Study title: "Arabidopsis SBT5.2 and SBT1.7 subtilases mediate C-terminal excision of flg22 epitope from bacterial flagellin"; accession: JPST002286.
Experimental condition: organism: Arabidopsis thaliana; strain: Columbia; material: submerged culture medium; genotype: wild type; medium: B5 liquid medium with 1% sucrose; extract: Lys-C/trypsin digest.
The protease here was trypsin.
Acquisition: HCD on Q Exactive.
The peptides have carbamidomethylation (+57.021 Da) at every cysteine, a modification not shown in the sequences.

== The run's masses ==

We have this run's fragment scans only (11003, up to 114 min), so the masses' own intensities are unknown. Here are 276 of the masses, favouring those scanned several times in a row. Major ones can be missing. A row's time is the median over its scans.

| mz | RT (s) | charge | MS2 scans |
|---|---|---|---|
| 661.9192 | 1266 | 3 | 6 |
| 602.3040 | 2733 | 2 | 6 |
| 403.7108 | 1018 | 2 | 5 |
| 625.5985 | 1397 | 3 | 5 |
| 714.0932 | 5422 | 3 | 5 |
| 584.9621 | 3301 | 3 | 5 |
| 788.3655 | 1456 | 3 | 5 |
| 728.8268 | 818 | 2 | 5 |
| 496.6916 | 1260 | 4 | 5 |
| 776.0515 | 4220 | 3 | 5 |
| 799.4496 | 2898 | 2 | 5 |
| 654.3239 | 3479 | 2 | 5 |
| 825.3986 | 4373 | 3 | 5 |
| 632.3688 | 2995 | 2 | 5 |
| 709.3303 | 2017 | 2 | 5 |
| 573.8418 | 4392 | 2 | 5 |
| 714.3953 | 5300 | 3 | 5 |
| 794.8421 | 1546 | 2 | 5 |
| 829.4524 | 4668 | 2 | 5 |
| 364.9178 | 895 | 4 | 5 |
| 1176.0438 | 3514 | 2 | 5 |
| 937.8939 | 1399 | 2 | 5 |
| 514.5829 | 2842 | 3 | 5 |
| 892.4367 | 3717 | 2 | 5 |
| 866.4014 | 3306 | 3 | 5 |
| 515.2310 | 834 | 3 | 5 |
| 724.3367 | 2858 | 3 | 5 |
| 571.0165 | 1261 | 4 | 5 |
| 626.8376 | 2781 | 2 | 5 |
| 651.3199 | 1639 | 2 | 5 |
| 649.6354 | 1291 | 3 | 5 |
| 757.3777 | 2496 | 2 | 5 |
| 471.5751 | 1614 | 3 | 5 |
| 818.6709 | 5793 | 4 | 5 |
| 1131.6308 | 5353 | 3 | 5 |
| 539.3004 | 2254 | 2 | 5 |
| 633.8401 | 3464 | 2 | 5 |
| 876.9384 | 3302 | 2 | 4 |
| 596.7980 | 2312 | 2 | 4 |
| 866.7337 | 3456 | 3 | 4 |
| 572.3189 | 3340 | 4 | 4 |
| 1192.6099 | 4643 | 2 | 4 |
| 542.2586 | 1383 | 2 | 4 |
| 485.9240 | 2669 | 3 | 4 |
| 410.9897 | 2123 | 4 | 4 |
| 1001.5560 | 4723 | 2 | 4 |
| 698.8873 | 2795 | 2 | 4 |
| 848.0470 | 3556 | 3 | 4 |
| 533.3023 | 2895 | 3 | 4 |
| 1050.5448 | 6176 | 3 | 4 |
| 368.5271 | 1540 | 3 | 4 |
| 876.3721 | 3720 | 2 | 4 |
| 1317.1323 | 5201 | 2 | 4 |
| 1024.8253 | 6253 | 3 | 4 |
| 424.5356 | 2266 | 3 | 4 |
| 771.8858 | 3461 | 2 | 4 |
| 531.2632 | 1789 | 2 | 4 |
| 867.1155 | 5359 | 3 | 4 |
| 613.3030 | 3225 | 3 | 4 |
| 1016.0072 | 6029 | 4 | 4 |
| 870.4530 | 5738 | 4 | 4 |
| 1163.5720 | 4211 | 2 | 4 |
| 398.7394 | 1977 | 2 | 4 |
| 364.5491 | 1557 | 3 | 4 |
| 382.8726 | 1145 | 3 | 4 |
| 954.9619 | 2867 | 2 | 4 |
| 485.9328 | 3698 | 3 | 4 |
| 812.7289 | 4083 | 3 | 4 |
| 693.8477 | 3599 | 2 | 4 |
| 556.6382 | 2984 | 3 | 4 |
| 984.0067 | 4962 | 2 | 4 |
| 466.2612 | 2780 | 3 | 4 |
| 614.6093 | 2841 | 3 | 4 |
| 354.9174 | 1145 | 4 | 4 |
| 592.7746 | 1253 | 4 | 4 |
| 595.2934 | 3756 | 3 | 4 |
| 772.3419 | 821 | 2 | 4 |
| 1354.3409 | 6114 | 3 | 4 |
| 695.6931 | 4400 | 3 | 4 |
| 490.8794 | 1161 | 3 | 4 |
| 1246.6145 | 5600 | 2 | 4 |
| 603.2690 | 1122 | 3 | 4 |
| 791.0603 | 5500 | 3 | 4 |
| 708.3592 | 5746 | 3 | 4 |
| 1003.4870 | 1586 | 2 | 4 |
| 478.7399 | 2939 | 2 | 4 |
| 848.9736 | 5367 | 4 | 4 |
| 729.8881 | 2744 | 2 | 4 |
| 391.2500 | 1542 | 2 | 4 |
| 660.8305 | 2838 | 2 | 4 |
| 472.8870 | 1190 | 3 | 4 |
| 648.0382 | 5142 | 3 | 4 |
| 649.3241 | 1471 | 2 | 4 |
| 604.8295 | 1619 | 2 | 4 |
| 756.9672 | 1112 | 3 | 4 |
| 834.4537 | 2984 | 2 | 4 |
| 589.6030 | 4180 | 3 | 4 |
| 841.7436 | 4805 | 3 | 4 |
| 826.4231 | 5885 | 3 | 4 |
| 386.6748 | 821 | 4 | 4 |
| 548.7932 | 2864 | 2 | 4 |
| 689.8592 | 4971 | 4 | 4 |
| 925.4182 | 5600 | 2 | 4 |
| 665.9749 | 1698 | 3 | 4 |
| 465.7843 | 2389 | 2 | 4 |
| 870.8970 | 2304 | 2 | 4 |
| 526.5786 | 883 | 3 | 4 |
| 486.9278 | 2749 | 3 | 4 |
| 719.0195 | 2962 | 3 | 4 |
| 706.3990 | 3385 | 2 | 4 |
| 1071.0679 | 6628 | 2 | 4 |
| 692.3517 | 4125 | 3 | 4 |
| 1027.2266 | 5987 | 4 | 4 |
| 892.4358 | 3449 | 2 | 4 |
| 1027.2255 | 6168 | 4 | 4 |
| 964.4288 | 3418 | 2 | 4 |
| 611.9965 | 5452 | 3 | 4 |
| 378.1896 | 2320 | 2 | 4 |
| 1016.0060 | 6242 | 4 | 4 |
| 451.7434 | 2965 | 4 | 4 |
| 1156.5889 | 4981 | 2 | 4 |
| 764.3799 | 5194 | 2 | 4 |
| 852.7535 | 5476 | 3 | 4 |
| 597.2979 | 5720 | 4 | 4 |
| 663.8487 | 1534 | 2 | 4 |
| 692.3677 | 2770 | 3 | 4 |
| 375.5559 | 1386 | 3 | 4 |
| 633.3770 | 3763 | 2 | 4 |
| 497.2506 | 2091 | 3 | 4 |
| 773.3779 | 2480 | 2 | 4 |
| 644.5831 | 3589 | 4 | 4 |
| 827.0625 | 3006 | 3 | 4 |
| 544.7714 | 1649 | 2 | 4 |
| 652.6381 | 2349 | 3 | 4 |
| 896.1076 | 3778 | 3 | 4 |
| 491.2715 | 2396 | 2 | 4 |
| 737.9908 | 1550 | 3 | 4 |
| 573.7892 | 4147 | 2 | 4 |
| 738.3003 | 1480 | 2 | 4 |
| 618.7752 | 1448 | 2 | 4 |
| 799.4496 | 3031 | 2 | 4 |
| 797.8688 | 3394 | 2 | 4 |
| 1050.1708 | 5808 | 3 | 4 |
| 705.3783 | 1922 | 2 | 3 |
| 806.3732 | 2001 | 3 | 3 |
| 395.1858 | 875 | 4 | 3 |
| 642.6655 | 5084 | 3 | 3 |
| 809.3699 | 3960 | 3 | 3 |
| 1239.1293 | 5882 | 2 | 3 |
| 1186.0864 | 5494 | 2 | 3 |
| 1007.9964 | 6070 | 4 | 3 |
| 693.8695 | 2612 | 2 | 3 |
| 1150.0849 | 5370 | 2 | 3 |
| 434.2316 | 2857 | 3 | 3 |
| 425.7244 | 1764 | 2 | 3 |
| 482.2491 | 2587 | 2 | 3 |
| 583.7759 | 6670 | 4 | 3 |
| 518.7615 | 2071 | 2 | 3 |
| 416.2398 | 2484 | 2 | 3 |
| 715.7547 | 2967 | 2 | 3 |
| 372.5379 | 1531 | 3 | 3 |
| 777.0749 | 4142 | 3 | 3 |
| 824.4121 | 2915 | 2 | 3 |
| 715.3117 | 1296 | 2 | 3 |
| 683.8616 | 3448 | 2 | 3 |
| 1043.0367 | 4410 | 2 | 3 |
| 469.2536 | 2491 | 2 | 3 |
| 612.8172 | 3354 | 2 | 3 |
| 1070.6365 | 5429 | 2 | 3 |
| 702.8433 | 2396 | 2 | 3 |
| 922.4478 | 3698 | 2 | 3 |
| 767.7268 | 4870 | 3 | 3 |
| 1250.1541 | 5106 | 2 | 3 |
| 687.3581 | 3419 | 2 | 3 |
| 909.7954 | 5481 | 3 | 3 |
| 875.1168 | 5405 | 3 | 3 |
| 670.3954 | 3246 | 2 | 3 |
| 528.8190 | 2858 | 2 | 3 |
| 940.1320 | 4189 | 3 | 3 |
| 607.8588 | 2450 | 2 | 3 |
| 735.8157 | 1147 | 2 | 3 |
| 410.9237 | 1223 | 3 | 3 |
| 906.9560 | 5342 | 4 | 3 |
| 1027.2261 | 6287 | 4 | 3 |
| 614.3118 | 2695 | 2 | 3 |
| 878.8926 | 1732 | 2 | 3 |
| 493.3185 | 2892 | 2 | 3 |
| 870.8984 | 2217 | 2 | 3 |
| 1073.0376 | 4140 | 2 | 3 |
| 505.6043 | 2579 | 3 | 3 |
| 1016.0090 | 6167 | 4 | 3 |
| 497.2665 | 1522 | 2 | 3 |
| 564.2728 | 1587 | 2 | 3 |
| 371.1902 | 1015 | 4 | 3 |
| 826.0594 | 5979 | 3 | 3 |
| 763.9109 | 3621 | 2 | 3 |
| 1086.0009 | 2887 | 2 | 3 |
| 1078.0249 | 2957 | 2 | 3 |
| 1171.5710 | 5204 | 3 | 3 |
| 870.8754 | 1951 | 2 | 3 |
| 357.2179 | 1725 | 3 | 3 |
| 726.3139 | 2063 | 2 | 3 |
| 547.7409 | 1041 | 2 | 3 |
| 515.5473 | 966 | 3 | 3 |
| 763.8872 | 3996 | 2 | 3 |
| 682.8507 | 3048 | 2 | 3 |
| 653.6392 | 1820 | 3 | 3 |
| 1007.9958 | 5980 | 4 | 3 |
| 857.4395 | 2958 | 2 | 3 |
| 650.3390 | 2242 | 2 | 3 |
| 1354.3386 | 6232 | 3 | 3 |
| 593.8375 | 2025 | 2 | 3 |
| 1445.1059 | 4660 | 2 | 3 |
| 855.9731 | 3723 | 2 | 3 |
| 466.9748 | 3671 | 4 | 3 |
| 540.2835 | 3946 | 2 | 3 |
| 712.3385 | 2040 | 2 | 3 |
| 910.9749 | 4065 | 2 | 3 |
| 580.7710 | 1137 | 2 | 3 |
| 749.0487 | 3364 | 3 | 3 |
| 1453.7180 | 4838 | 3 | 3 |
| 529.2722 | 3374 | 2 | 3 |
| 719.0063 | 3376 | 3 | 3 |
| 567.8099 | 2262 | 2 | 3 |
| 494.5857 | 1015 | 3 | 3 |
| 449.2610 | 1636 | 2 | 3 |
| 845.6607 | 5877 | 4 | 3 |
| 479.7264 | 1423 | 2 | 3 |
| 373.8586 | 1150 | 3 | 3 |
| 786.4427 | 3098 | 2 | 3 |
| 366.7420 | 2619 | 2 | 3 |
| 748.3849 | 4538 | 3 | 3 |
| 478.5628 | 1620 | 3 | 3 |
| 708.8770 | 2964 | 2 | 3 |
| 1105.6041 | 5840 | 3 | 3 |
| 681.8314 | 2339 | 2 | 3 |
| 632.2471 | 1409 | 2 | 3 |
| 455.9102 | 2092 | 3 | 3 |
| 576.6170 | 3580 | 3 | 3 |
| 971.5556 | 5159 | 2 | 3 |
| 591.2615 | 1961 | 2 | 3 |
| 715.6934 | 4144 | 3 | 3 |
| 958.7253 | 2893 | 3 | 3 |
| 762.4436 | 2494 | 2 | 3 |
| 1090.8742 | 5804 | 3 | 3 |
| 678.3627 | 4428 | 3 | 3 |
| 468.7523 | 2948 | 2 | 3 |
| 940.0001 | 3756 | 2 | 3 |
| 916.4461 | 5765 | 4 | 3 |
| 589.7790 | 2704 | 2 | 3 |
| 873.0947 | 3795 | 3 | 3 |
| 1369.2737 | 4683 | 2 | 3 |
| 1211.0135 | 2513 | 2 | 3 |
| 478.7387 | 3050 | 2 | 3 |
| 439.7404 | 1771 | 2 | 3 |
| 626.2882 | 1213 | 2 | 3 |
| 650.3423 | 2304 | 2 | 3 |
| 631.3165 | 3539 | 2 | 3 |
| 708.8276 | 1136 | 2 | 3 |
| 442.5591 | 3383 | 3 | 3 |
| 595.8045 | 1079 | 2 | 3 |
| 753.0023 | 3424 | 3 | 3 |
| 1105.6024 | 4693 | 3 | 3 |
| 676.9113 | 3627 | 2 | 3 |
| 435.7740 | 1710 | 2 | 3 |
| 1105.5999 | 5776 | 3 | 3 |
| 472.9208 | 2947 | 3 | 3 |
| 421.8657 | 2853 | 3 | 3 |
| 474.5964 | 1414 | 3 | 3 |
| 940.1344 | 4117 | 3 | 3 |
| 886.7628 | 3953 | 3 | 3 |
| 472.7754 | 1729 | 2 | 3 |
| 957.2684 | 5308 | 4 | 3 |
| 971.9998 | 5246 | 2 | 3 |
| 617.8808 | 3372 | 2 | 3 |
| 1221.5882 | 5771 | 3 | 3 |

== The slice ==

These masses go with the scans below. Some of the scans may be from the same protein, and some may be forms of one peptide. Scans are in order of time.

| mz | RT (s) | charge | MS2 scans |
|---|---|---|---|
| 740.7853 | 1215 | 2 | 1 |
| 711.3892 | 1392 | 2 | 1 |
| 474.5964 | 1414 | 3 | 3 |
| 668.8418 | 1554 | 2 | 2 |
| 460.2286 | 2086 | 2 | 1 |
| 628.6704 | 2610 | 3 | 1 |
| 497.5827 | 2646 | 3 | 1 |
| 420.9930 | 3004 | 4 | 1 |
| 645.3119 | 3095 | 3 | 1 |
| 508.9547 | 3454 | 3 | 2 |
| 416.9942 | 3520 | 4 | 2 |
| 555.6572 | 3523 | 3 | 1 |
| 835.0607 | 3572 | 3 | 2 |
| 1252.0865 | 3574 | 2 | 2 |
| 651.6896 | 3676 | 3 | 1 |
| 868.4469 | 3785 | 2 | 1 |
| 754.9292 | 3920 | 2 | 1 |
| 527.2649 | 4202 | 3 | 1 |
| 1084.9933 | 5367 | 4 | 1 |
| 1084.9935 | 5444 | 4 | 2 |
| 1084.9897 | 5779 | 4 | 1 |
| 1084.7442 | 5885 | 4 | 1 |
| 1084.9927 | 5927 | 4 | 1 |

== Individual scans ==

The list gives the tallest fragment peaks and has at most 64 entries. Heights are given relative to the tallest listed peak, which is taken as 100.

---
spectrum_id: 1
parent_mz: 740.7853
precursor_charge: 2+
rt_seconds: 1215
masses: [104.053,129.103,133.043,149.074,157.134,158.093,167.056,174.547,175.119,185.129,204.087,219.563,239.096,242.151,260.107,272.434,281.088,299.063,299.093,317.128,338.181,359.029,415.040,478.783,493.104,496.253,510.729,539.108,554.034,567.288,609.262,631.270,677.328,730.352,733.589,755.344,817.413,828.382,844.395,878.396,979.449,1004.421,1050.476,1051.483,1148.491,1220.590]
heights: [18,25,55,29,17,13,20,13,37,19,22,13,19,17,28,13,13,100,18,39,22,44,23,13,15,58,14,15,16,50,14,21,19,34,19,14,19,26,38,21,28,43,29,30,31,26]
Fragment matches: 133.043 is C(cam) immonium; 158.093 is y1-NH3; 175.119 is y1; 338.181 is y2; 496.253 is y4; 567.288 is y5; 730.352 is y6; 844.395 is y7; 1004.421 is y8; 1148.491 is y10
What it could be:
1) GDCGSCNYAGTYR (confidence 99%)
Source protein: Beta-galactosidase 5 (BGAL5, Q9MAJ7, Arabidopsis thaliana)

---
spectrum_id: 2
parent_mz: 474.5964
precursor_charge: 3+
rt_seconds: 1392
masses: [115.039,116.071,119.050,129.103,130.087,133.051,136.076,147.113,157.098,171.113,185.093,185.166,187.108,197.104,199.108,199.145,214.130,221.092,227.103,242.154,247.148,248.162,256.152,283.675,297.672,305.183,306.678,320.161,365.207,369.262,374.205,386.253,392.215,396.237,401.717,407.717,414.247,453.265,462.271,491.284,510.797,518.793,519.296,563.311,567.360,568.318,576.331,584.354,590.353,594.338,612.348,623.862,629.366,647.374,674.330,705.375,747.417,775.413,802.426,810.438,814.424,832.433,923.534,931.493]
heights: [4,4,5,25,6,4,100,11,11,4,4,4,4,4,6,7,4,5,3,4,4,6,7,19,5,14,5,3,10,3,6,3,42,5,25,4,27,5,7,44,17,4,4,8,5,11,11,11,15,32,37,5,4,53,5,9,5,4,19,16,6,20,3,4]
Fragment matches: 116.071 is y2-NH3²⁺; 129.103 is y1-H2O; 130.087 is y1-NH3; 136.076 is Y immonium; 147.113 is y1; 157.098 is int(GV); 171.113 is int(PT-CO); 185.093 is int(SP); 187.108 is int(VS); 197.104 is b2-NH3; 199.108 is int(PT); 199.145 is int(VV); 214.130 is b2; 221.092 is int(YG); 247.148 is b5-H2O²⁺; 248.162 is y2; 256.152 is b5²⁺; 297.672 is b6-H2O²⁺; 305.183 is y3; 306.678 is b6²⁺; 320.161 is int(YGV); 374.205 is y4-H2O; 386.253 is a4; 392.215 is y4; 396.237 is b4-H2O; 407.717 is b8-H2O²⁺; 414.247 is b4; 491.284 is y5; 584.354 is a6; 590.353 is y6; 594.338 is b6-H2O; 612.348 is b6; 629.366 is y7-H2O; 647.374 is y7; 747.417 is a7; 775.413 is b7; 810.438 is y8; 814.424 is b8-H2O; 832.433 is b8
What it could be:
1) GRISPTYGVVSGTK (confidence 99%)
Source protein: Jacalin-related lectin 9 (JAL9, F4IB95, Arabidopsis thaliana)

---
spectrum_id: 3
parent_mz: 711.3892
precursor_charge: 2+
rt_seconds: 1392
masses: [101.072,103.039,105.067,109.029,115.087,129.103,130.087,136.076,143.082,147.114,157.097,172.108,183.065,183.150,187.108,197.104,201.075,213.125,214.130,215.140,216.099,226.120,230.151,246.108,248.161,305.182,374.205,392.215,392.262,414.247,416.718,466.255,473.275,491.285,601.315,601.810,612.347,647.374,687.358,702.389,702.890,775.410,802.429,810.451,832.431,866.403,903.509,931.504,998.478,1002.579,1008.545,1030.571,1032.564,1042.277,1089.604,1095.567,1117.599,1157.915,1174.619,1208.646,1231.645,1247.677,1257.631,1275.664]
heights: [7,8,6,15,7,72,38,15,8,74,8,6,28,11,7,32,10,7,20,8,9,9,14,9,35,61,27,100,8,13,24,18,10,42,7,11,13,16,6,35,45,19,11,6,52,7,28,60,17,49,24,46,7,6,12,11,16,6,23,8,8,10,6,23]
Same neutral mass as scan 2, at another charge and at about the same time. Recurring here: that scan's b7, b8, y1, y2, y3, y4, y5 and y7.
Fragment matches: 129.103 is y1-H2O; 130.087 is y1-NH3; 136.076 is Y immonium; 147.114 is y1; 157.097 is int(GV); 187.108 is int(VS); 197.104 is b2-NH3; 214.130 is b2; 230.151 is y2-H2O; 246.108 is int(SGT); 248.161 is y2; 305.182 is y3; 374.205 is y4-H2O; 392.215 is y4; 414.247 is b4; 416.718 is b8²⁺; 466.255 is b9²⁺; 473.275 is y5-H2O; 491.285 is y5; 612.347 is b6; 647.374 is y7; 702.389 is p-H2O²⁺; 702.890 is p-NH3²⁺; 775.410 is b7; 832.431 is b8; 903.509 is a9; 931.504 is b9; 1002.579 is a10; 1008.545 is y10; 1030.571 is b10; 1089.604 is a11; 1095.567 is y11; 1117.599 is b11; 1174.619 is b12; 1208.646 is y12; 1247.677 is a13; 1275.664 is b13
What it could be:
1) GRISPTYGVVSGTK (confidence 99%)
Source protein: Jacalin-related lectin 9 (JAL9, F4IB95, Arabidopsis thaliana)

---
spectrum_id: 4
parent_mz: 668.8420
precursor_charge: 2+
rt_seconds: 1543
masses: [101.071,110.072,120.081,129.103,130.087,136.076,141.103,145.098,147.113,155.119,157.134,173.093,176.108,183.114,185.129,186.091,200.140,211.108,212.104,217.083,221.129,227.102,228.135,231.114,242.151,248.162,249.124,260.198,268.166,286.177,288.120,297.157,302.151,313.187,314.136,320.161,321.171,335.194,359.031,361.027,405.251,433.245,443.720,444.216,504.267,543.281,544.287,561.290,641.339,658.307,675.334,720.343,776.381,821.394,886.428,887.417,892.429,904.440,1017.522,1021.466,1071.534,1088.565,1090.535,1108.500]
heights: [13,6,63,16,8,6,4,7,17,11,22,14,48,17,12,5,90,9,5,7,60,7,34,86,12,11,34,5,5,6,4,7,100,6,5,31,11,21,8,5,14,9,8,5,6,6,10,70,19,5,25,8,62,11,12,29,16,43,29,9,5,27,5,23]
Fragment matches: 101.071 is Q immonium; 120.081 is F immonium; 129.103 is y1-H2O; 130.087 is y1-NH3; 145.098 is int(TA-CO); 147.113 is y1; 157.134 is int(AL-CO); 173.093 is int(TA); 185.129 is int(AL); 212.104 is int(NP); 217.083 is int(ES); 221.129 is a2; 227.102 is int(PE); 231.114 is b2-H2O; 242.151 is int(LQ); 248.162 is y2; 249.124 is b2; 268.166 is int(TAL-H2O); 286.177 is int(TAL); 302.151 is b3-H2O; 313.187 is int(ALQ); 314.136 is int(PES); 320.161 is b3; 335.194 is y3; 405.251 is a4; 433.245 is b4; 443.720 is y8-H2O²⁺; 543.281 is y5-H2O; 561.290 is y5; 658.307 is y6-NH3; 675.334 is y6; 886.428 is y8-H2O; 887.417 is y8-NH3; 904.440 is y8; 1017.522 is y9; 1071.534 is y10-NH3; 1088.565 is y10
What it could be:
1) FTALQTNPESTK (confidence 99%)
Source protein: OmpA family protein (PSPTO_1506, Q886S1, Pseudomonas syringae)

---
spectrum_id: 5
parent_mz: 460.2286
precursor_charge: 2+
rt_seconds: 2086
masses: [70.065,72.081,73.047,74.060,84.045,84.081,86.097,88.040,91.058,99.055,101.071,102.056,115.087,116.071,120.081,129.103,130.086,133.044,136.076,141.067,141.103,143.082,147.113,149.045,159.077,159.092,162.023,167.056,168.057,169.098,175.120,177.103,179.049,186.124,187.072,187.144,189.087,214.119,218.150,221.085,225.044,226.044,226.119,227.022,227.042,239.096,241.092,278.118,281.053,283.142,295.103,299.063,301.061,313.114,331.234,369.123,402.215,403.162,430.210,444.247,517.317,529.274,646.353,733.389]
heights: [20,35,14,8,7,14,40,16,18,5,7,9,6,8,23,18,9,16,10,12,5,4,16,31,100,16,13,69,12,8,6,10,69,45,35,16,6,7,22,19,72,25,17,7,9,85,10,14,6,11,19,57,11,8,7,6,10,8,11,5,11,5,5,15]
Fragment matches: 84.045 is E-H2O immonium; 84.081 is K-NH3 immonium; 86.097 is L/I immonium; 88.040 is a1; 102.056 is E immonium; 129.103 is y1-H2O; 130.086 is y1-NH3; 147.113 is y1; 159.077 is a2; 159.092 is W immonium; 187.072 is b2; 218.150 is y2; 331.234 is y3; 403.162 is int(SEW); 517.317 is y4; 646.353 is y5; 733.389 is y6
What it could be:
1) DASEWLAK (confidence 99%)
Source protein: OmpA family protein (PSPTO_1506, Q886S1, Pseudomonas syringae)

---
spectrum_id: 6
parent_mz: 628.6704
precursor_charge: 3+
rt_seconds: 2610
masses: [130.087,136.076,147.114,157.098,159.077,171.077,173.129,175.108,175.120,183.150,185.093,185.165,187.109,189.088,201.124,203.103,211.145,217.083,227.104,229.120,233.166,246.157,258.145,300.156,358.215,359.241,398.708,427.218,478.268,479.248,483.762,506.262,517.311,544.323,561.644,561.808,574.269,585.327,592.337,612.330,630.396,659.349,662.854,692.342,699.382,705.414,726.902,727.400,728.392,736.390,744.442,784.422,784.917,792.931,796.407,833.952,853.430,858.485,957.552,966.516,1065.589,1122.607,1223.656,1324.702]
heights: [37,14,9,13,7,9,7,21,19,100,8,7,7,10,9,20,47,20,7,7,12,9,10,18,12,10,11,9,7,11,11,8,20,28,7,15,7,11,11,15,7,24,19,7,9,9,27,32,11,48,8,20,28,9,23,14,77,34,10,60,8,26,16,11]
Fragment matches: 157.098 is int(GV); 159.077 is int(TG); 175.108 is a2; 175.120 is y1; 183.150 is int(PI-CO); 185.093 is b2-H2O; 203.103 is b2; 211.145 is int(PI); 246.157 is y2; 258.145 is int(TGV); 300.156 is b3; 358.215 is int(PIF); 359.241 is y3; 398.708 is y7²⁺; 427.218 is y8²⁺; 483.762 is y9²⁺; 544.323 is y5; 561.808 is y11²⁺; 612.330 is y12²⁺; 659.349 is y6; 662.854 is y13²⁺; 736.390 is y14²⁺; 784.422 is y15-NH3²⁺; 784.917 is y15-NH3²⁺+i; 792.931 is y15²⁺; 796.407 is y7; 853.430 is y8; 966.516 is y9; 1065.589 is y10; 1122.607 is y11; 1223.656 is y12; 1324.702 is y13
What it could be:
1) TTPIFTTGVIGHDNAIAR (confidence 99%)
Source protein: rhamnogalacturonan endolyase (C24_LOCUS19083, A0A5S9XVE6, Arabidopsis thaliana)
Likely co-fragmented peptide: ADLVNNLGTIAR, charge 2, m/z 628.85; its peaks: 517.311 is y5; 630.396 is y6; 744.442 is y7; 858.485 is y8; 957.552 is y9

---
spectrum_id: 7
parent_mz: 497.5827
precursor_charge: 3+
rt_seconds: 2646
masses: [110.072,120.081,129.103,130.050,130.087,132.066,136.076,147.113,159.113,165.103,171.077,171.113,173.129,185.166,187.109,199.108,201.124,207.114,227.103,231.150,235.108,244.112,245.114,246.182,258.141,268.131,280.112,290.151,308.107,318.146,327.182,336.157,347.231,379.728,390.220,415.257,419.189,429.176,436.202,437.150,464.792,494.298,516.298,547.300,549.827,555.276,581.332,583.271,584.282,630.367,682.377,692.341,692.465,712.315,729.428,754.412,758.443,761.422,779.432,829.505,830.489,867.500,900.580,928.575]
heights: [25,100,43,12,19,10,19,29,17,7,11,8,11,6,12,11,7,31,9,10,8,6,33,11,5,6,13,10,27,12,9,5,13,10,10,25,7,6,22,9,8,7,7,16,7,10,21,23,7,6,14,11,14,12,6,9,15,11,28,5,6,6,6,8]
Fragment matches: 120.081 is F immonium; 129.103 is y1-H2O; 130.087 is y1-NH3; 147.113 is y1; 246.182 is y2; 318.146 is int(TSF-H2O); 336.157 is int(TSF); 347.231 is y3; 390.220 is y7²⁺; 436.202 is b3; 437.150 is int(CFE); 494.298 is y4; 555.276 is a4; 581.332 is y5; 583.271 is b4; 682.377 is y6; 712.315 is b5; 761.422 is y7-H2O; 779.432 is y7
What it could be:
1) KFCFEPTSFTVK (confidence 99%)
Source protein: Oxygen-evolving enhancer protein 1-1, chloroplastic (PSBO1, P23321, Arabidopsis thaliana) (or a close relative)

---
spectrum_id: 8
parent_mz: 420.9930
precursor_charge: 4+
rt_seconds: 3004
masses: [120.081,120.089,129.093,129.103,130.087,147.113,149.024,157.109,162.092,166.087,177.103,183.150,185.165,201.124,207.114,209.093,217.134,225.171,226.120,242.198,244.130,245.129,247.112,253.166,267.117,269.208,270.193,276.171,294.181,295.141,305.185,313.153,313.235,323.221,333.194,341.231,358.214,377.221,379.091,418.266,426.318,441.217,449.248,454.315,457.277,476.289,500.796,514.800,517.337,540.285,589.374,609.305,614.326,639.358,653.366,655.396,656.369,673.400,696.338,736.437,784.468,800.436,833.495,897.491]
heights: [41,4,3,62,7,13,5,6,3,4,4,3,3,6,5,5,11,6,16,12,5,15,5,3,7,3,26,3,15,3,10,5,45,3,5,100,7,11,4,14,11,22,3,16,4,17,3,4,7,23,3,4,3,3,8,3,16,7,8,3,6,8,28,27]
Fragment matches: 120.081 is F immonium; 129.103 is y1-H2O; 130.087 is y1-NH3; 147.113 is y1; 201.124 is int(LS); 217.134 is int(PF-CO); 242.198 is a2; 244.130 is int(DK); 245.129 is int(PF); 247.112 is int(VM(+15.99)); 253.166 is b2-NH3; 270.193 is b2; 276.171 is y2-H2O; 294.181 is y2; 313.235 is a3; 323.221 is b3-H2O; 341.231 is b3; 358.214 is int(PFL); 377.221 is y3-CH4SO; 426.318 is a4; 441.217 is y3; 449.248 is y7²⁺; 454.315 is b4; 476.289 is y4-CH4SO; 514.800 is b9²⁺; 540.285 is y4; 589.374 is y5-CH4SO; 614.326 is y10²⁺; 653.366 is y5; 656.369 is b6; 736.437 is y6-CH4SO; 784.468 is b7; 800.436 is y6; 833.495 is y7-CH4SO; 897.491 is y7
What it could be:
1) RLALSDKPFLVM(+15.99)FK (confidence 99%)
Source protein: Kunitz trypsin inhibitor 4 (KTI4, Q8RXD5, Arabidopsis thaliana)

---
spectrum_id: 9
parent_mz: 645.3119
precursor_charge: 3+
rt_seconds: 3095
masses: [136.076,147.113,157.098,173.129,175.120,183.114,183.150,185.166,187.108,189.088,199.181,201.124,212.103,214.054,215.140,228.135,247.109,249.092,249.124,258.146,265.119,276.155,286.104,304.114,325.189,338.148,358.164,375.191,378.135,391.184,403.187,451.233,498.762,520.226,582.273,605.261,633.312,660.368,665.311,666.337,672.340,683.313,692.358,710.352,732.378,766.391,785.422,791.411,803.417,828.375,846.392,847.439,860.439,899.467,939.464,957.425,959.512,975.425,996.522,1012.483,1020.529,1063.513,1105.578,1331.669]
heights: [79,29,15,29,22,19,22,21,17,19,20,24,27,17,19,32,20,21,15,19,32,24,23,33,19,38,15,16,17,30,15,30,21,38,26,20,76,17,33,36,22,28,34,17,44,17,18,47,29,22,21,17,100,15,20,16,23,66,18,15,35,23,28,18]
Fragment matches: 136.076 is Y immonium; 147.113 is y1; 157.098 is int(VG); 228.135 is int(VGA); 247.109 is int(TY-H2O); 258.146 is y2-H2O; 265.119 is int(TY); 276.155 is y2; 338.148 is b3; 358.164 is int(LED); 391.184 is y3; 451.233 is b4; 520.226 is y4; 582.273 is b5; 633.312 is y5; 665.311 is b6-H2O; 683.313 is b6; 732.378 is y6; 803.417 is y7; 828.375 is b7-H2O; 846.392 is b7; 860.439 is y8; 957.425 is b8-H2O; 959.512 is y9; 975.425 is b8
What it could be:
1) EAHIMTYEVGAVLEDEK (confidence 99%)
Source protein: Uncharacterized protein At4g14100 (At4g14100, Q67YC9, Arabidopsis thaliana)

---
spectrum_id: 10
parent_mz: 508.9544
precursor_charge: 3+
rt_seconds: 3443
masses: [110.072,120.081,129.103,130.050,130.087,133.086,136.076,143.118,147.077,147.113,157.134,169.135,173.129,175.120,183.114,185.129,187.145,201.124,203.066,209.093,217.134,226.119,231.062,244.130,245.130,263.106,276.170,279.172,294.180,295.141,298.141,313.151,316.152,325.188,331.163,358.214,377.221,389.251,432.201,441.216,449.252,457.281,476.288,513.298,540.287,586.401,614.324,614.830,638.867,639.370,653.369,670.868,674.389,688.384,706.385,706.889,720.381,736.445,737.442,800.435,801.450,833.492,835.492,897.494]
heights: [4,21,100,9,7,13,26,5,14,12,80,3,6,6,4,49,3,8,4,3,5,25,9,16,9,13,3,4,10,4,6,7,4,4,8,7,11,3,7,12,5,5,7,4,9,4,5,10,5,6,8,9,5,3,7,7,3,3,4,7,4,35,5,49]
Against scan 8, the neutral mass is about 156.10 Da lighter. Recurring here: scan 8's y2, y3, y4, y5, y6, y7, y7²⁺ and y10²⁺. Shifted by that mass: scan 8's b3 to 185.129 (b2 here).
Fragment matches: 120.081 is F immonium; 129.103 is y1-H2O; 130.087 is y1-NH3; 147.113 is y1; 157.134 is a2; 185.129 is b2; 276.170 is y2-H2O; 294.180 is y2; 298.141 is int(LSD-H2O); 313.151 is int(SDK-H2O); 316.152 is int(LSD); 331.163 is int(SDK); 358.214 is int(PFL); 377.221 is y3-CH4SO; 441.216 is y3; 449.252 is y7²⁺; 457.281 is int(PFLV); 476.288 is y4-CH4SO; 513.298 is y8²⁺; 540.287 is y4; 614.324 is y10²⁺; 638.867 is y11-CH4SO²⁺; 639.370 is y11-CH4SO²⁺+i; 653.369 is y5; 670.868 is y11²⁺; 674.389 is y12-CH4SO²⁺; 706.385 is y12²⁺; 706.889 is y12²⁺+i; 800.435 is y6; 833.492 is y7-CH4SO; 897.494 is y7
What it could be:
1) LALSDKPFLVM(+15.99)FK (confidence 99%)
Source protein: Kunitz trypsin inhibitor 4 (KTI4, Q8RXD5, Arabidopsis thaliana)

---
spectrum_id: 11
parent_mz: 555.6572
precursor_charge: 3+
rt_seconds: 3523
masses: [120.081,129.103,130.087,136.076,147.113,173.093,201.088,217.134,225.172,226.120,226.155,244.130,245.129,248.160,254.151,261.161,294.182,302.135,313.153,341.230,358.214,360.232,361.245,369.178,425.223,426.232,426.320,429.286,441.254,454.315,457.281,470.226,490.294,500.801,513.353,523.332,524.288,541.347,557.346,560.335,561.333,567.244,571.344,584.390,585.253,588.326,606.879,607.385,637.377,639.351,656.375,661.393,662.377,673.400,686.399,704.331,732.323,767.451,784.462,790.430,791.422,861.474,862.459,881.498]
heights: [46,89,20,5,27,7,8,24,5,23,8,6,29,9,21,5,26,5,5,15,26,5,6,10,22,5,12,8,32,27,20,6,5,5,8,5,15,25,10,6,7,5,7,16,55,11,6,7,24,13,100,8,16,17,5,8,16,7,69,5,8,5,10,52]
Compared with scan 8, this peptide measures about 15.99 Da lighter. The peaks in common include that scan's b3, b4, b6, b7, y1 and y2. Shifted by that mass, divided by the ion's charge: that scan's y3 to 425.223, y4 to 524.288, y5 to 637.377, y7 to 881.498, y7²⁺ to 441.254.
Fragment matches: 120.081 is F immonium; 129.103 is y1-H2O; 130.087 is y1-NH3; 147.113 is y1; 217.134 is int(PF-CO); 226.155 is int(KP); 244.130 is int(DK); 245.129 is int(PF); 261.161 is int(FL); 294.182 is y2; 341.230 is b3; 358.214 is int(PFL); 360.232 is int(FLV); 425.223 is y3; 426.320 is a4; 441.254 is y7²⁺; 454.315 is b4; 457.281 is int(PFLV); 513.353 is a5; 523.332 is b5-H2O; 524.288 is y4; 541.347 is b5; 571.344 is b10²⁺; 588.326 is int(PFLVM); 637.377 is y5; 639.351 is b6-NH3; 656.375 is b6; 686.399 is b12²⁺; 767.451 is b7-NH3; 784.462 is b7; 881.498 is y7
What it could be:
1) RLALSDKPFLVMFK (confidence 99%)
Source protein: Kunitz trypsin inhibitor 4 (KTI4, Q8RXD5, Arabidopsis thaliana)

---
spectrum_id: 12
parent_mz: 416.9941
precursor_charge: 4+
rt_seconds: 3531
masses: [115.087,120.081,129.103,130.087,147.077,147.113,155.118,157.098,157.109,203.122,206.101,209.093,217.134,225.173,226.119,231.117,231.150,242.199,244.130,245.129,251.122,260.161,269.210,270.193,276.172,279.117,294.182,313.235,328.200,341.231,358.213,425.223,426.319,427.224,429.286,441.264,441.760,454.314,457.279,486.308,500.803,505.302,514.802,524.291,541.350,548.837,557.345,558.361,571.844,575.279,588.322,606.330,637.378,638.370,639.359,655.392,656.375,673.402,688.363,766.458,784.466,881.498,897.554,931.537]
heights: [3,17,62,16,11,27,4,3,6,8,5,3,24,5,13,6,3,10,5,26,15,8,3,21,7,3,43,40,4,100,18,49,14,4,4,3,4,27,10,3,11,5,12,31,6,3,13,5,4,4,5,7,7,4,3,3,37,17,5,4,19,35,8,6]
Same neutral mass as scan 11, at another charge and at about the same time. Recurring here: scan 11's b6, b7, y1, y2, y3, y4, y5 and y7.
Fragment matches: 120.081 is F immonium; 129.103 is y1-H2O; 130.087 is y1-NH3; 147.113 is y1; 203.122 is int(VM-CO); 217.134 is int(PF-CO); 231.117 is int(VM); 242.199 is a2; 244.130 is int(DK); 245.129 is int(PF); 251.122 is int(MF-CO); 270.193 is b2; 276.172 is y2-H2O; 279.117 is int(MF); 294.182 is y2; 313.235 is a3; 341.231 is b3; 358.213 is int(PFL); 425.223 is y3; 426.319 is a4; 441.264 is b8²⁺; 454.314 is b4; 457.279 is int(PFLV); 486.308 is int(KPFL); 505.302 is y8²⁺; 514.802 is b9²⁺; 524.291 is y4; 541.350 is b5; 588.322 is int(PFLVM); 606.330 is y10²⁺; 637.378 is y5; 638.370 is b6-H2O; 656.375 is b6; 766.458 is b7-H2O; 784.466 is b7; 881.498 is y7
What it could be:
1) RLALSDKPFLVMFK (confidence 99%)
Source protein: Kunitz trypsin inhibitor 4 (KTI4, Q8RXD5, Arabidopsis thaliana)

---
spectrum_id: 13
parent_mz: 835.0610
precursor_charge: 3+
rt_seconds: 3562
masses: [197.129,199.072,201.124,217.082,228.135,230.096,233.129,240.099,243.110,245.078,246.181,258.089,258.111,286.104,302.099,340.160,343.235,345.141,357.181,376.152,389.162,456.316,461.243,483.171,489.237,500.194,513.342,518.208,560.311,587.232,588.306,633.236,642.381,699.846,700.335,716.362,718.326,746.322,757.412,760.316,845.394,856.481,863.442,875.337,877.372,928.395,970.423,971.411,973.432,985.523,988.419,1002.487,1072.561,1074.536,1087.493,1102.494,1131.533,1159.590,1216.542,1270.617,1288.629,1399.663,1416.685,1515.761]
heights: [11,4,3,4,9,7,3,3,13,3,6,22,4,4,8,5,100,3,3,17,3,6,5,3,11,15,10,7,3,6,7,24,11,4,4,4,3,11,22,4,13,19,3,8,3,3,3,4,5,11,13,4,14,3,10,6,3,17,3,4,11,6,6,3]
Fragment matches: 197.129 is int(PV); 199.072 is int(ES-H2O); 217.082 is int(ES); 228.135 is int(VQ); 230.096 is int(PC-CO); 240.099 is int(QE-H2O); 243.110 is b3; 245.078 is int(DE); 246.181 is y2; 258.089 is int(PC); 258.111 is int(QE); 302.099 is int(DEG); 340.160 is b4; 343.235 is y3; 345.141 is int(QES); 357.181 is int(VQE); 376.152 is int(PYD); 456.316 is y4; 483.171 is b5-NH3; 489.237 is int(PYDI); 500.194 is b5; 513.342 is y5; 518.208 is int(PCPY); 588.306 is int(PYDIV); 633.236 is int(PCPYD); 642.381 is y6; 699.846 is y13-H2O²⁺; 700.335 is y13-NH3²⁺; 716.362 is int(PYDIVQ); 746.322 is int(PCPYDI); 757.412 is y7; 760.316 is b7; 856.481 is y8; 863.442 is y16-H2O²⁺; 875.337 is b8; 970.423 is b9-H2O; 985.523 is y9; 988.419 is b9; 1002.487 is y18²⁺; 1072.561 is y10; 1087.493 is b10; 1159.590 is y11; 1270.617 is y12-H2O; 1288.629 is y12; 1399.663 is y13-NH3; 1416.685 is y13; 1515.761 is y14
What it could be:
1) GGQPCPYDIVQESSEVDEGIPVK (confidence 99%)
Source protein: Kunitz trypsin inhibitor 4 (KTI4, Q8RXD5, Arabidopsis thaliana)

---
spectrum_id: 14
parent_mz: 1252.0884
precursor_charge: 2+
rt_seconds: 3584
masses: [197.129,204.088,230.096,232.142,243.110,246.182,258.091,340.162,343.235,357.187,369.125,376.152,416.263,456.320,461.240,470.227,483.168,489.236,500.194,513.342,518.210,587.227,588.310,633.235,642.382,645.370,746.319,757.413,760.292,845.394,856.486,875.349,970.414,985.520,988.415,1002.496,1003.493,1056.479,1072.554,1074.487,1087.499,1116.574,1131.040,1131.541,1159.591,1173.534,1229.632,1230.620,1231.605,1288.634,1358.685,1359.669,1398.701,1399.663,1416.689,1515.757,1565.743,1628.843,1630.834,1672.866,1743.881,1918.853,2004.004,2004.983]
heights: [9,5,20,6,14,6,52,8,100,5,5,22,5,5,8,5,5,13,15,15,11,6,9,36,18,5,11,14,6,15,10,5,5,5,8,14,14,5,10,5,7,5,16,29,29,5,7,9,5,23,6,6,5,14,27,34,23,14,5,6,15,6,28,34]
The same neutral mass as scan 13, at another charge and at about the same time. The peaks in common include scan 13's y8, y9, y10, y11, y12, y13, y14 and y18²⁺.
Fragment matches: 197.129 is int(PV); 230.096 is int(PC-CO); 243.110 is b3; 246.182 is y2; 258.091 is int(PC); 340.162 is b4; 343.235 is y3; 376.152 is int(PYD); 456.320 is y4; 483.168 is b5-NH3; 489.236 is int(PYDI); 500.194 is b5; 513.342 is y5; 518.210 is int(PCPY); 633.235 is int(PCPYD); 642.382 is y6; 746.319 is int(PCPYDI); 757.413 is y7; 856.486 is y8; 875.349 is b8; 970.414 is b9-H2O; 985.520 is y9; 988.415 is b9; 1002.496 is y18²⁺; 1072.554 is y10; 1087.499 is b10; 1131.040 is y20²⁺; 1131.541 is y20²⁺+i; 1159.591 is y11; 1288.634 is y12; 1399.663 is y13-NH3; 1416.689 is y13; 1515.757 is y14; 1628.843 is y15; 1743.881 is y16; 2004.004 is y18
What it could be:
1) GGQPCPYDIVQESSEVDEGIPVK (confidence 99%)
Source protein: Kunitz trypsin inhibitor 4 (KTI4, Q8RXD5, Arabidopsis thaliana)

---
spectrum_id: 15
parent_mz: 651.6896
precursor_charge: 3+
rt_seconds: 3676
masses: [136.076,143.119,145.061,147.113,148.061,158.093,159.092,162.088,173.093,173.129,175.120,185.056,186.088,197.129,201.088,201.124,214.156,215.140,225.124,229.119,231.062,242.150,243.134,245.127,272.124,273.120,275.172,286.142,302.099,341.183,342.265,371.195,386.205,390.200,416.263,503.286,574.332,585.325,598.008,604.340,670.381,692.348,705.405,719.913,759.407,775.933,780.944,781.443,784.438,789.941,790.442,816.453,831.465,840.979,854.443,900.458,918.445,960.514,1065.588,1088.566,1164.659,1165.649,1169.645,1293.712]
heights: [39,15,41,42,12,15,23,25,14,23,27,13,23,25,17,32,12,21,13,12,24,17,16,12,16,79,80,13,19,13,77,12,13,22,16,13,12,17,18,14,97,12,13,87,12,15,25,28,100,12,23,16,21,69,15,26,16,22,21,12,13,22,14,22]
Fragment matches: 145.061 is b2; 147.113 is y1; 158.093 is int(GQ-CO); 159.092 is W immonium; 186.088 is int(GQ); 201.124 is y2-NH3; 214.156 is int(QL-CO); 215.140 is int(LE-CO); 225.124 is int(LE-H2O); 229.119 is int(EV); 242.150 is int(QL); 243.134 is int(LE); 245.127 is a3; 273.120 is b3; 275.172 is y3; 286.142 is int(EVG); 371.195 is int(QLE); 386.205 is b4; 390.200 is y4; 503.286 is y5; 585.325 is y10²⁺; 670.381 is y12²⁺; 719.913 is y13²⁺; 784.438 is y14²⁺; 840.979 is y15²⁺; 900.458 is y8; 1169.645 is y10
What it could be:
1) SGQLEVGILRPNWLDGAK (confidence 99%)
Source protein: Uncharacterized protein At4g14100 (At4g14100, Q67YC9, Arabidopsis thaliana)

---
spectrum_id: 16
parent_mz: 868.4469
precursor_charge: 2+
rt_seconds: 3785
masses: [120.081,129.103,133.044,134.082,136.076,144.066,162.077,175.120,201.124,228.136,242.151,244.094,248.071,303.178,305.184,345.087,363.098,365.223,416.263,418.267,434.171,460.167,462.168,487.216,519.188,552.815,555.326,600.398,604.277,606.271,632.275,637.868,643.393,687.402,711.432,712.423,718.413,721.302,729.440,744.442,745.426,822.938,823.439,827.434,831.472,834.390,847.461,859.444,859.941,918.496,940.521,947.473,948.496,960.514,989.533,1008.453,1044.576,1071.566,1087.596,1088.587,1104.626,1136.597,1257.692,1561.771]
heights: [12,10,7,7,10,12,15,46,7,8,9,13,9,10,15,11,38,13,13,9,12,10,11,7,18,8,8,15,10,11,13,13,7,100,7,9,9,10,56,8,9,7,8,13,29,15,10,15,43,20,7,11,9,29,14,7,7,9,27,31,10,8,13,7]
Fragment matches: 120.081 is F immonium; 133.044 is a1; 175.120 is y1; 248.071 is b2; 345.087 is b3-H2O; 363.098 is b3; 434.171 is a4; 462.168 is b4; 519.188 is b5; 552.815 is y9²⁺; 600.398 is y5; 604.277 is a6; 632.275 is b6; 637.868 is y11²⁺; 687.402 is y12²⁺; 711.432 is y6-H2O; 729.440 is y6; 827.434 is y7-NH3; 859.444 is p-H2O²⁺; 859.941 is p-NH3²⁺; 940.521 is y8-NH3; 1087.596 is y9-NH3; 1104.626 is y9; 1257.692 is y11-NH3; 1561.771 is b14
What it could be:
1) CSDVGIFIDELGVRR (confidence 99%)
Source protein: Kunitz trypsin inhibitor 4 (KTI4, Q8RXD5, Arabidopsis thaliana)

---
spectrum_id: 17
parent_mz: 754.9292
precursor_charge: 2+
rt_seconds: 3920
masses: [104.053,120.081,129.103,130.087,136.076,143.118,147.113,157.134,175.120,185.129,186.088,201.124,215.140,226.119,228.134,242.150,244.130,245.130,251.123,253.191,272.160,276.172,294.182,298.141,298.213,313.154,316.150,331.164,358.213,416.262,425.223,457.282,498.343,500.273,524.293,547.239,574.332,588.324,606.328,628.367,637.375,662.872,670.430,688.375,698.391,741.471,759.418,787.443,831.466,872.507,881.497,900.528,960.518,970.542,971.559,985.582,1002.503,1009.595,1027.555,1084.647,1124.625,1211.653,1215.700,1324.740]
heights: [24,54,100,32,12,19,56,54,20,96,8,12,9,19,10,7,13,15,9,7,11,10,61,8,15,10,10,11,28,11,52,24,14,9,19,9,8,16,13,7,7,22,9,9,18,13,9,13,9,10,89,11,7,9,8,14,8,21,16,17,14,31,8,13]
Relative to scan 10, this peptide measures about 16.00 Da lighter. Shared peaks include scan 10's b2, y1 and y2. Shifted by that mass, divided by the ion's charge: that scan's y3 to 425.223, y4 to 524.293, y5 to 637.375, y7 to 881.497, y10²⁺ to 606.328.
Fragment matches: 104.053 is M immonium; 120.081 is F immonium; 129.103 is y1-H2O; 130.087 is y1-NH3; 147.113 is y1; 157.134 is a2; 185.129 is b2; 201.124 is int(LS); 244.130 is int(DK); 245.130 is int(PF); 272.160 is int(ALS); 276.172 is y2-H2O; 294.182 is y2; 298.141 is int(LSD-H2O); 298.213 is b3; 313.154 is int(SDK-H2O); 316.150 is int(LSD); 331.164 is int(SDK); 358.213 is int(PFL); 425.223 is y3; 457.282 is int(PFLV); 500.273 is b5; 524.293 is y4; 588.324 is int(PFLVM); 606.328 is y10²⁺; 628.367 is b6; 637.375 is y5; 662.872 is y11²⁺; 698.391 is y12²⁺; 881.497 is y7; 985.582 is b9; 1009.595 is y8; 1084.647 is b10; 1124.625 is y9; 1211.653 is y10; 1324.740 is y11
What it could be:
1) LALSDKPFLVMFK (confidence 99%)
Source protein: Kunitz trypsin inhibitor 4 (KTI4, Q8RXD5, Arabidopsis thaliana)

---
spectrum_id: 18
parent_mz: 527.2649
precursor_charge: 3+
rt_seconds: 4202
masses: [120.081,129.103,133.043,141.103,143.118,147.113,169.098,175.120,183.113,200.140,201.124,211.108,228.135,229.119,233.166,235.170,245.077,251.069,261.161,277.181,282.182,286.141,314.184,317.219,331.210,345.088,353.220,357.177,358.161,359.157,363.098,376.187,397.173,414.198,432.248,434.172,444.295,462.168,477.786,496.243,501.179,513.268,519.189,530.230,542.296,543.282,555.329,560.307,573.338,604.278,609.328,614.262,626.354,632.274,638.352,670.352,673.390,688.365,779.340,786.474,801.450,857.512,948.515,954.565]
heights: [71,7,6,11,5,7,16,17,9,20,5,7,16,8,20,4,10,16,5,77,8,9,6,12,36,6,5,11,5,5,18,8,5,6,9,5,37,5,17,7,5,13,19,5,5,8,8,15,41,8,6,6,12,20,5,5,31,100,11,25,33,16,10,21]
Compared with scan 16, this peptide measures about 156.11 Da lighter. Shared peaks include scan 16's b3, b4, b5, b6 and y1. Moved by the same mass: that scan's y5 to 444.295 (y4 here), y6 to 573.338 (y5 here), y9 to 948.515 (y8 here).
Fragment matches: 120.081 is F immonium; 133.043 is a1; 175.120 is y1; 201.124 is int(ID-CO); 229.119 is int(ID); 233.166 is int(IF-CO); 245.077 is int(DE); 261.161 is int(IF); 314.184 is y3-NH3; 331.210 is y3; 345.088 is b3-H2O; 358.161 is int(IDE); 359.157 is int(SDVG); 363.098 is b3; 376.187 is int(FID); 434.172 is a4; 444.295 is y4; 462.168 is b4; 501.179 is b5-H2O; 519.189 is b5; 555.329 is y5-H2O; 573.338 is y5; 604.278 is a6; 614.262 is b6-H2O; 632.274 is b6; 670.352 is y6-H2O; 688.365 is y6; 779.340 is b7; 801.450 is y7; 948.515 is y8
What it could be:
1) CSDVGIFIDELGVR (confidence 99%)
Source protein: Kunitz trypsin inhibitor 4 (KTI4, Q8RXD5, Arabidopsis thaliana)
Likely co-fragmented peptide: NLEVGIPALLQDGIK, charge 3, m/z 527.31; its peaks: 147.113 is y1; 228.135 is b2; 317.219 is y3; 357.177 is b3; 432.248 is y4; 513.268 is b5; 560.307 is y5; 626.354 is b6; 673.390 is y6; 786.474 is y7; 857.512 is y8; 954.565 is y9

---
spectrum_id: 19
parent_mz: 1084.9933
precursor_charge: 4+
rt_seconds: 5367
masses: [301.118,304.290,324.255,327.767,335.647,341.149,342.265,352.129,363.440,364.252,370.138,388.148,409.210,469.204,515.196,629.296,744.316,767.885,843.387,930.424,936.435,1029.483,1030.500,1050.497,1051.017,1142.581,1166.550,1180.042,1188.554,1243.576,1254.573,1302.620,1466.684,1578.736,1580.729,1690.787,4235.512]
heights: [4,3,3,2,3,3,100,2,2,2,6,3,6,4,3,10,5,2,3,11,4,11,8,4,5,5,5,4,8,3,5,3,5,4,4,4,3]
Fragment matches: 301.118 is b3; 370.138 is b4-H2O; 388.148 is b4; 409.210 is y3; 469.204 is b5-H2O; 629.296 is y5; 744.316 is y6; 843.387 is y7; 930.424 is y8; 936.435 is y16²⁺; 1029.483 is y9; 1050.497 is y18²⁺; 1142.581 is y10; 1166.550 is b12; 1180.042 is y20-NH3²⁺; 1188.554 is y20²⁺; 1580.729 is y14; 1690.787 is y15-H2O
What it could be:
1) DGQSVEGSIHGVSGSGFTQMFEIDYQN(+0.98)GEHIVSVDGYFDK (confidence 60%)
Source protein: Jacalin-related lectin 9 (JAL9, F4IB95, Arabidopsis thaliana), if the peptide is right

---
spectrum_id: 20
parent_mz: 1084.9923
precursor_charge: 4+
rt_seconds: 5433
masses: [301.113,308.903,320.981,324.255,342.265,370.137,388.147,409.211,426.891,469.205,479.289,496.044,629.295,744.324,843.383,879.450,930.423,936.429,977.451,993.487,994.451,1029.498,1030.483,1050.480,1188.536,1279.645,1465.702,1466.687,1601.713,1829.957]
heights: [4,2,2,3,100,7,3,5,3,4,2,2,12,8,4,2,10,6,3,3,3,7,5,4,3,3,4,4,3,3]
Fragment matches: 301.113 is b3; 370.137 is b4-H2O; 388.147 is b4; 409.211 is y3; 469.205 is b5-H2O; 629.295 is y5; 744.324 is y6; 843.383 is y7; 930.423 is y8; 936.429 is y16²⁺; 1029.498 is y9; 1050.480 is y18²⁺; 1188.536 is y20²⁺; 1279.645 is y11; 1465.702 is y13; 1601.713 is b17
What it could be:
1) DGQSVEGSIHGVSGSGFTQMFEIDYQN(+0.98)GEHIVSVDGYFDK (confidence 85%)
Source protein: Jacalin-related lectin 9 (JAL9, F4IB95, Arabidopsis thaliana)

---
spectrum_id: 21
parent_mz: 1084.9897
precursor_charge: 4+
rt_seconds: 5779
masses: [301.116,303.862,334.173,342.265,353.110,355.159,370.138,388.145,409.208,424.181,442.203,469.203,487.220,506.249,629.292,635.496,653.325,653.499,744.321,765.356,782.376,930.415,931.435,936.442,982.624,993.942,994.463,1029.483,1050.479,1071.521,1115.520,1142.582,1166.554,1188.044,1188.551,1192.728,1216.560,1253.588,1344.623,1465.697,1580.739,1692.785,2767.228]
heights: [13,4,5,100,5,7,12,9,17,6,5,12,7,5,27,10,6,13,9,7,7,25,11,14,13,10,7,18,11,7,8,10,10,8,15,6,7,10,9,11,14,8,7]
Same precursor as scan 20, but 6 min later. The peaks in common include scan 20's y5, y6, y8, y9, y13, y16²⁺, y18²⁺ and y20²⁺.
Fragment matches: 301.116 is b3; 370.138 is b4-H2O; 388.145 is b4; 409.208 is y3; 469.203 is b5-H2O; 487.220 is b5; 506.249 is y9-H2O²⁺; 629.292 is y5; 744.321 is y6; 930.415 is y8; 936.442 is y16²⁺; 993.942 is y17²⁺; 1029.483 is y9; 1050.479 is y18²⁺; 1142.582 is y10; 1166.554 is b12; 1188.551 is y20²⁺; 1253.588 is b13; 1465.697 is y13; 1580.739 is y14
What it could be:
1) DGQSVEGSIHGVSGSGFTQMFEIDYQN(+0.98)GEHIVSVDGYFDK (confidence 90%)
Source protein: Jacalin-related lectin 9 (JAL9, F4IB95, Arabidopsis thaliana)

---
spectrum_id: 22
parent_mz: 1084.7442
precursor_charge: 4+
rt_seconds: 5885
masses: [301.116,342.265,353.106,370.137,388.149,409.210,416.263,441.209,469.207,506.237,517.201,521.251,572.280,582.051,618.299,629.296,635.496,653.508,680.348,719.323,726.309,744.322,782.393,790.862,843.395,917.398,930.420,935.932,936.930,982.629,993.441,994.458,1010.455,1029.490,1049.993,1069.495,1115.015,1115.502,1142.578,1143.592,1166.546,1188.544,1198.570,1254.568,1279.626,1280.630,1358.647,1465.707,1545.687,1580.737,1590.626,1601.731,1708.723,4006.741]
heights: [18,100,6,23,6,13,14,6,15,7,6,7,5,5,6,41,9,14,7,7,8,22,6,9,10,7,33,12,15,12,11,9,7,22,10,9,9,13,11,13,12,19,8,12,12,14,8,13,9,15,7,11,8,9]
Compared with scan 21, this peptide measures about 0.98 Da lighter. Recurring here: scan 21's b12, y3, y5, y6, y8, y9, y10 and y13. Moved by the same mass, divided by the ion's charge: that scan's y16²⁺ to 935.932, y17²⁺ to 993.441, y18²⁺ to 1049.993.
Fragment matches: 301.116 is b3; 370.137 is b4-H2O; 388.149 is b4; 409.210 is y3; 469.207 is b5-H2O; 506.237 is y9-H2O²⁺; 572.280 is y4; 629.296 is y5; 719.323 is b16-NH3²⁺; 726.309 is y6-H2O; 744.322 is y6; 843.395 is y7; 930.420 is y8; 935.932 is y16²⁺; 993.441 is y17²⁺; 1010.455 is b10; 1029.490 is y9; 1049.993 is y18²⁺; 1142.578 is y10; 1166.546 is b12; 1279.626 is y11; 1280.630 is y11+i; 1465.707 is y13; 1601.731 is b17
What it could be:
1) DGQSVEGSIHGVSGSGFTQMFEIDYQNGEHIVSVDGYFDK (confidence 90%)
Source protein: Jacalin-related lectin 9 (JAL9, F4IB95, Arabidopsis thaliana)

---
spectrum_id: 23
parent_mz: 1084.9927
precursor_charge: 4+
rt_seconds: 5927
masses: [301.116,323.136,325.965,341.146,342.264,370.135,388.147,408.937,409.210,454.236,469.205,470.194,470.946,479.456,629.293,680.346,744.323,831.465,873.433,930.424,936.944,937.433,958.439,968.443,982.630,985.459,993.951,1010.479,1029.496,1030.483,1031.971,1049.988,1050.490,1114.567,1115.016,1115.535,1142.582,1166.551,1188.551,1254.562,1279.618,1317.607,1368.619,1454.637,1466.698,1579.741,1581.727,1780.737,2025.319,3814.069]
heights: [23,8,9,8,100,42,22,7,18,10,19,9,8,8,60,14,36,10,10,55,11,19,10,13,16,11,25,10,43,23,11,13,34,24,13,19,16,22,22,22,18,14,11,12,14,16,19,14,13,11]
The same precursor as scan 20, but 8 min later. Shared peaks include scan 20's y3, y5, y6, y8, y9, y11, y18²⁺ and y20²⁺.
Fragment matches: 301.116 is b3; 370.135 is b4-H2O; 388.147 is b4; 409.210 is y3; 469.205 is b5-H2O; 470.194 is b5-NH3; 629.293 is y5; 744.323 is y6; 930.424 is y8; 993.951 is y17²⁺; 1029.496 is y9; 1050.490 is y18²⁺; 1115.016 is y19²⁺; 1142.582 is y10; 1166.551 is b12; 1188.551 is y20²⁺; 1279.618 is y11; 1368.619 is y23²⁺; 1454.637 is b16
What it could be:
1) DGQSVEGSIHGVSGSGFTQMFEIDYQN(+0.98)GEHIVSVDGYFDK (confidence 55%)
2) DGQSVEGSIHGVSGSGFTQMFEIDYQ(+0.98)NGEHIVSVDGYFDK (confidence 30%)
The peaks do not settle the modification site.
Source protein: Jacalin-related lectin 9 (JAL9, F4IB95, Arabidopsis thaliana)

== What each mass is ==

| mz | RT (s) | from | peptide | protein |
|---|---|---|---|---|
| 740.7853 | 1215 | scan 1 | GDCGSCNYAGTYR | BGAL5 |
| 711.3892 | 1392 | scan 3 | GRISPTYGVVSGTK | JAL9 |
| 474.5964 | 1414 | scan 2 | GRISPTYGVVSGTK | JAL9 |
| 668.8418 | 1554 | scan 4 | FTALQTNPESTK | OmpA family protein (Q886S1) |
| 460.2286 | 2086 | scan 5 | DASEWLAK | OmpA family protein (Q886S1) |
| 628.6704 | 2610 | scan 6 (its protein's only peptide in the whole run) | TTPIFTTGVIGHDNAIAR | rhamnogalacturonan endolyase (A0A5S9XVE6) (rests on one peptide) |
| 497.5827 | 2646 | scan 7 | KFCFEPTSFTVK | PSBO1 (or a close relative) |
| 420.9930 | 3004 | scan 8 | RLALSDKPFLVM(+15.99)FK | KTI4 |
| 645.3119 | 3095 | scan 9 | EAHIMTYEVGAVLEDEK | At4g14100 |
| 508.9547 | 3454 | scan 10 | LALSDKPFLVM(+15.99)FK | KTI4 |
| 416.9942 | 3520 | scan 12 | RLALSDKPFLVMFK | KTI4 |
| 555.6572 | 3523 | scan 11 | RLALSDKPFLVMFK | KTI4 |
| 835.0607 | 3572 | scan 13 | GGQPCPYDIVQESSEVDEGIPVK | KTI4 |
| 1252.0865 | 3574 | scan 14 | GGQPCPYDIVQESSEVDEGIPVK | KTI4 |
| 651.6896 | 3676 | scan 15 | SGQLEVGILRPNWLDGAK | At4g14100 |
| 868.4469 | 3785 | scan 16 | CSDVGIFIDELGVRR | KTI4 |
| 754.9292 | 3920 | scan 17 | LALSDKPFLVMFK | KTI4 |
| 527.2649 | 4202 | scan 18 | CSDVGIFIDELGVR | KTI4 |
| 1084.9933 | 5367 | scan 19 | DGQSVEGSIHGVSGSGFTQMFEIDYQN(+0.98)GEHIVSVDGYFDK (uncertain) | JAL9, if the peptide is right |
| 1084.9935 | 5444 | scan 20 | DGQSVEGSIHGVSGSGFTQMFEIDYQN(+0.98)GEHIVSVDGYFDK | JAL9 |
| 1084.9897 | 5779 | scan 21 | DGQSVEGSIHGVSGSGFTQMFEIDYQN(+0.98)GEHIVSVDGYFDK | JAL9 |
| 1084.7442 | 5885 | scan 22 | DGQSVEGSIHGVSGSGFTQMFEIDYQNGEHIVSVDGYFDK | JAL9 |
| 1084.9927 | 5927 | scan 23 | DGQSVEGSIHGVSGSGFTQMFEIDYQN(+0.98)GEHIVSVDGYFDK (site uncertain) | JAL9 |

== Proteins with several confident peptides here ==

- Scans 2, 3, 20, 21, 22 and 23: 2 peptides of Jacalin-related lectin 9 (JAL9, F4IB95, Arabidopsis thaliana). These scans cover residues 68-107 and 270-283 of its 314 residues. Scan 19 may belong here too.
- Scans 4 and 5: 2 peptides of OmpA family protein (PSPTO_1506, Q886S1, Pseudomonas syringae). These scans cover residues 35-46 and 54-61 of its 260 residues.
- Scans 8, 10, 11, 12, 13, 14, 16, 17 and 18: 5 peptides of Kunitz trypsin inhibitor 4 (KTI4, Q8RXD5, Arabidopsis thaliana). These scans cover residues 62-84 and 176-203 of its 215 residues.
- Scans 9 and 15: 2 peptides of Uncharacterized protein At4g14100 (At4g14100, Q67YC9, Arabidopsis thaliana). These scans cover residues 98-115 and 157-173 of its 206 residues.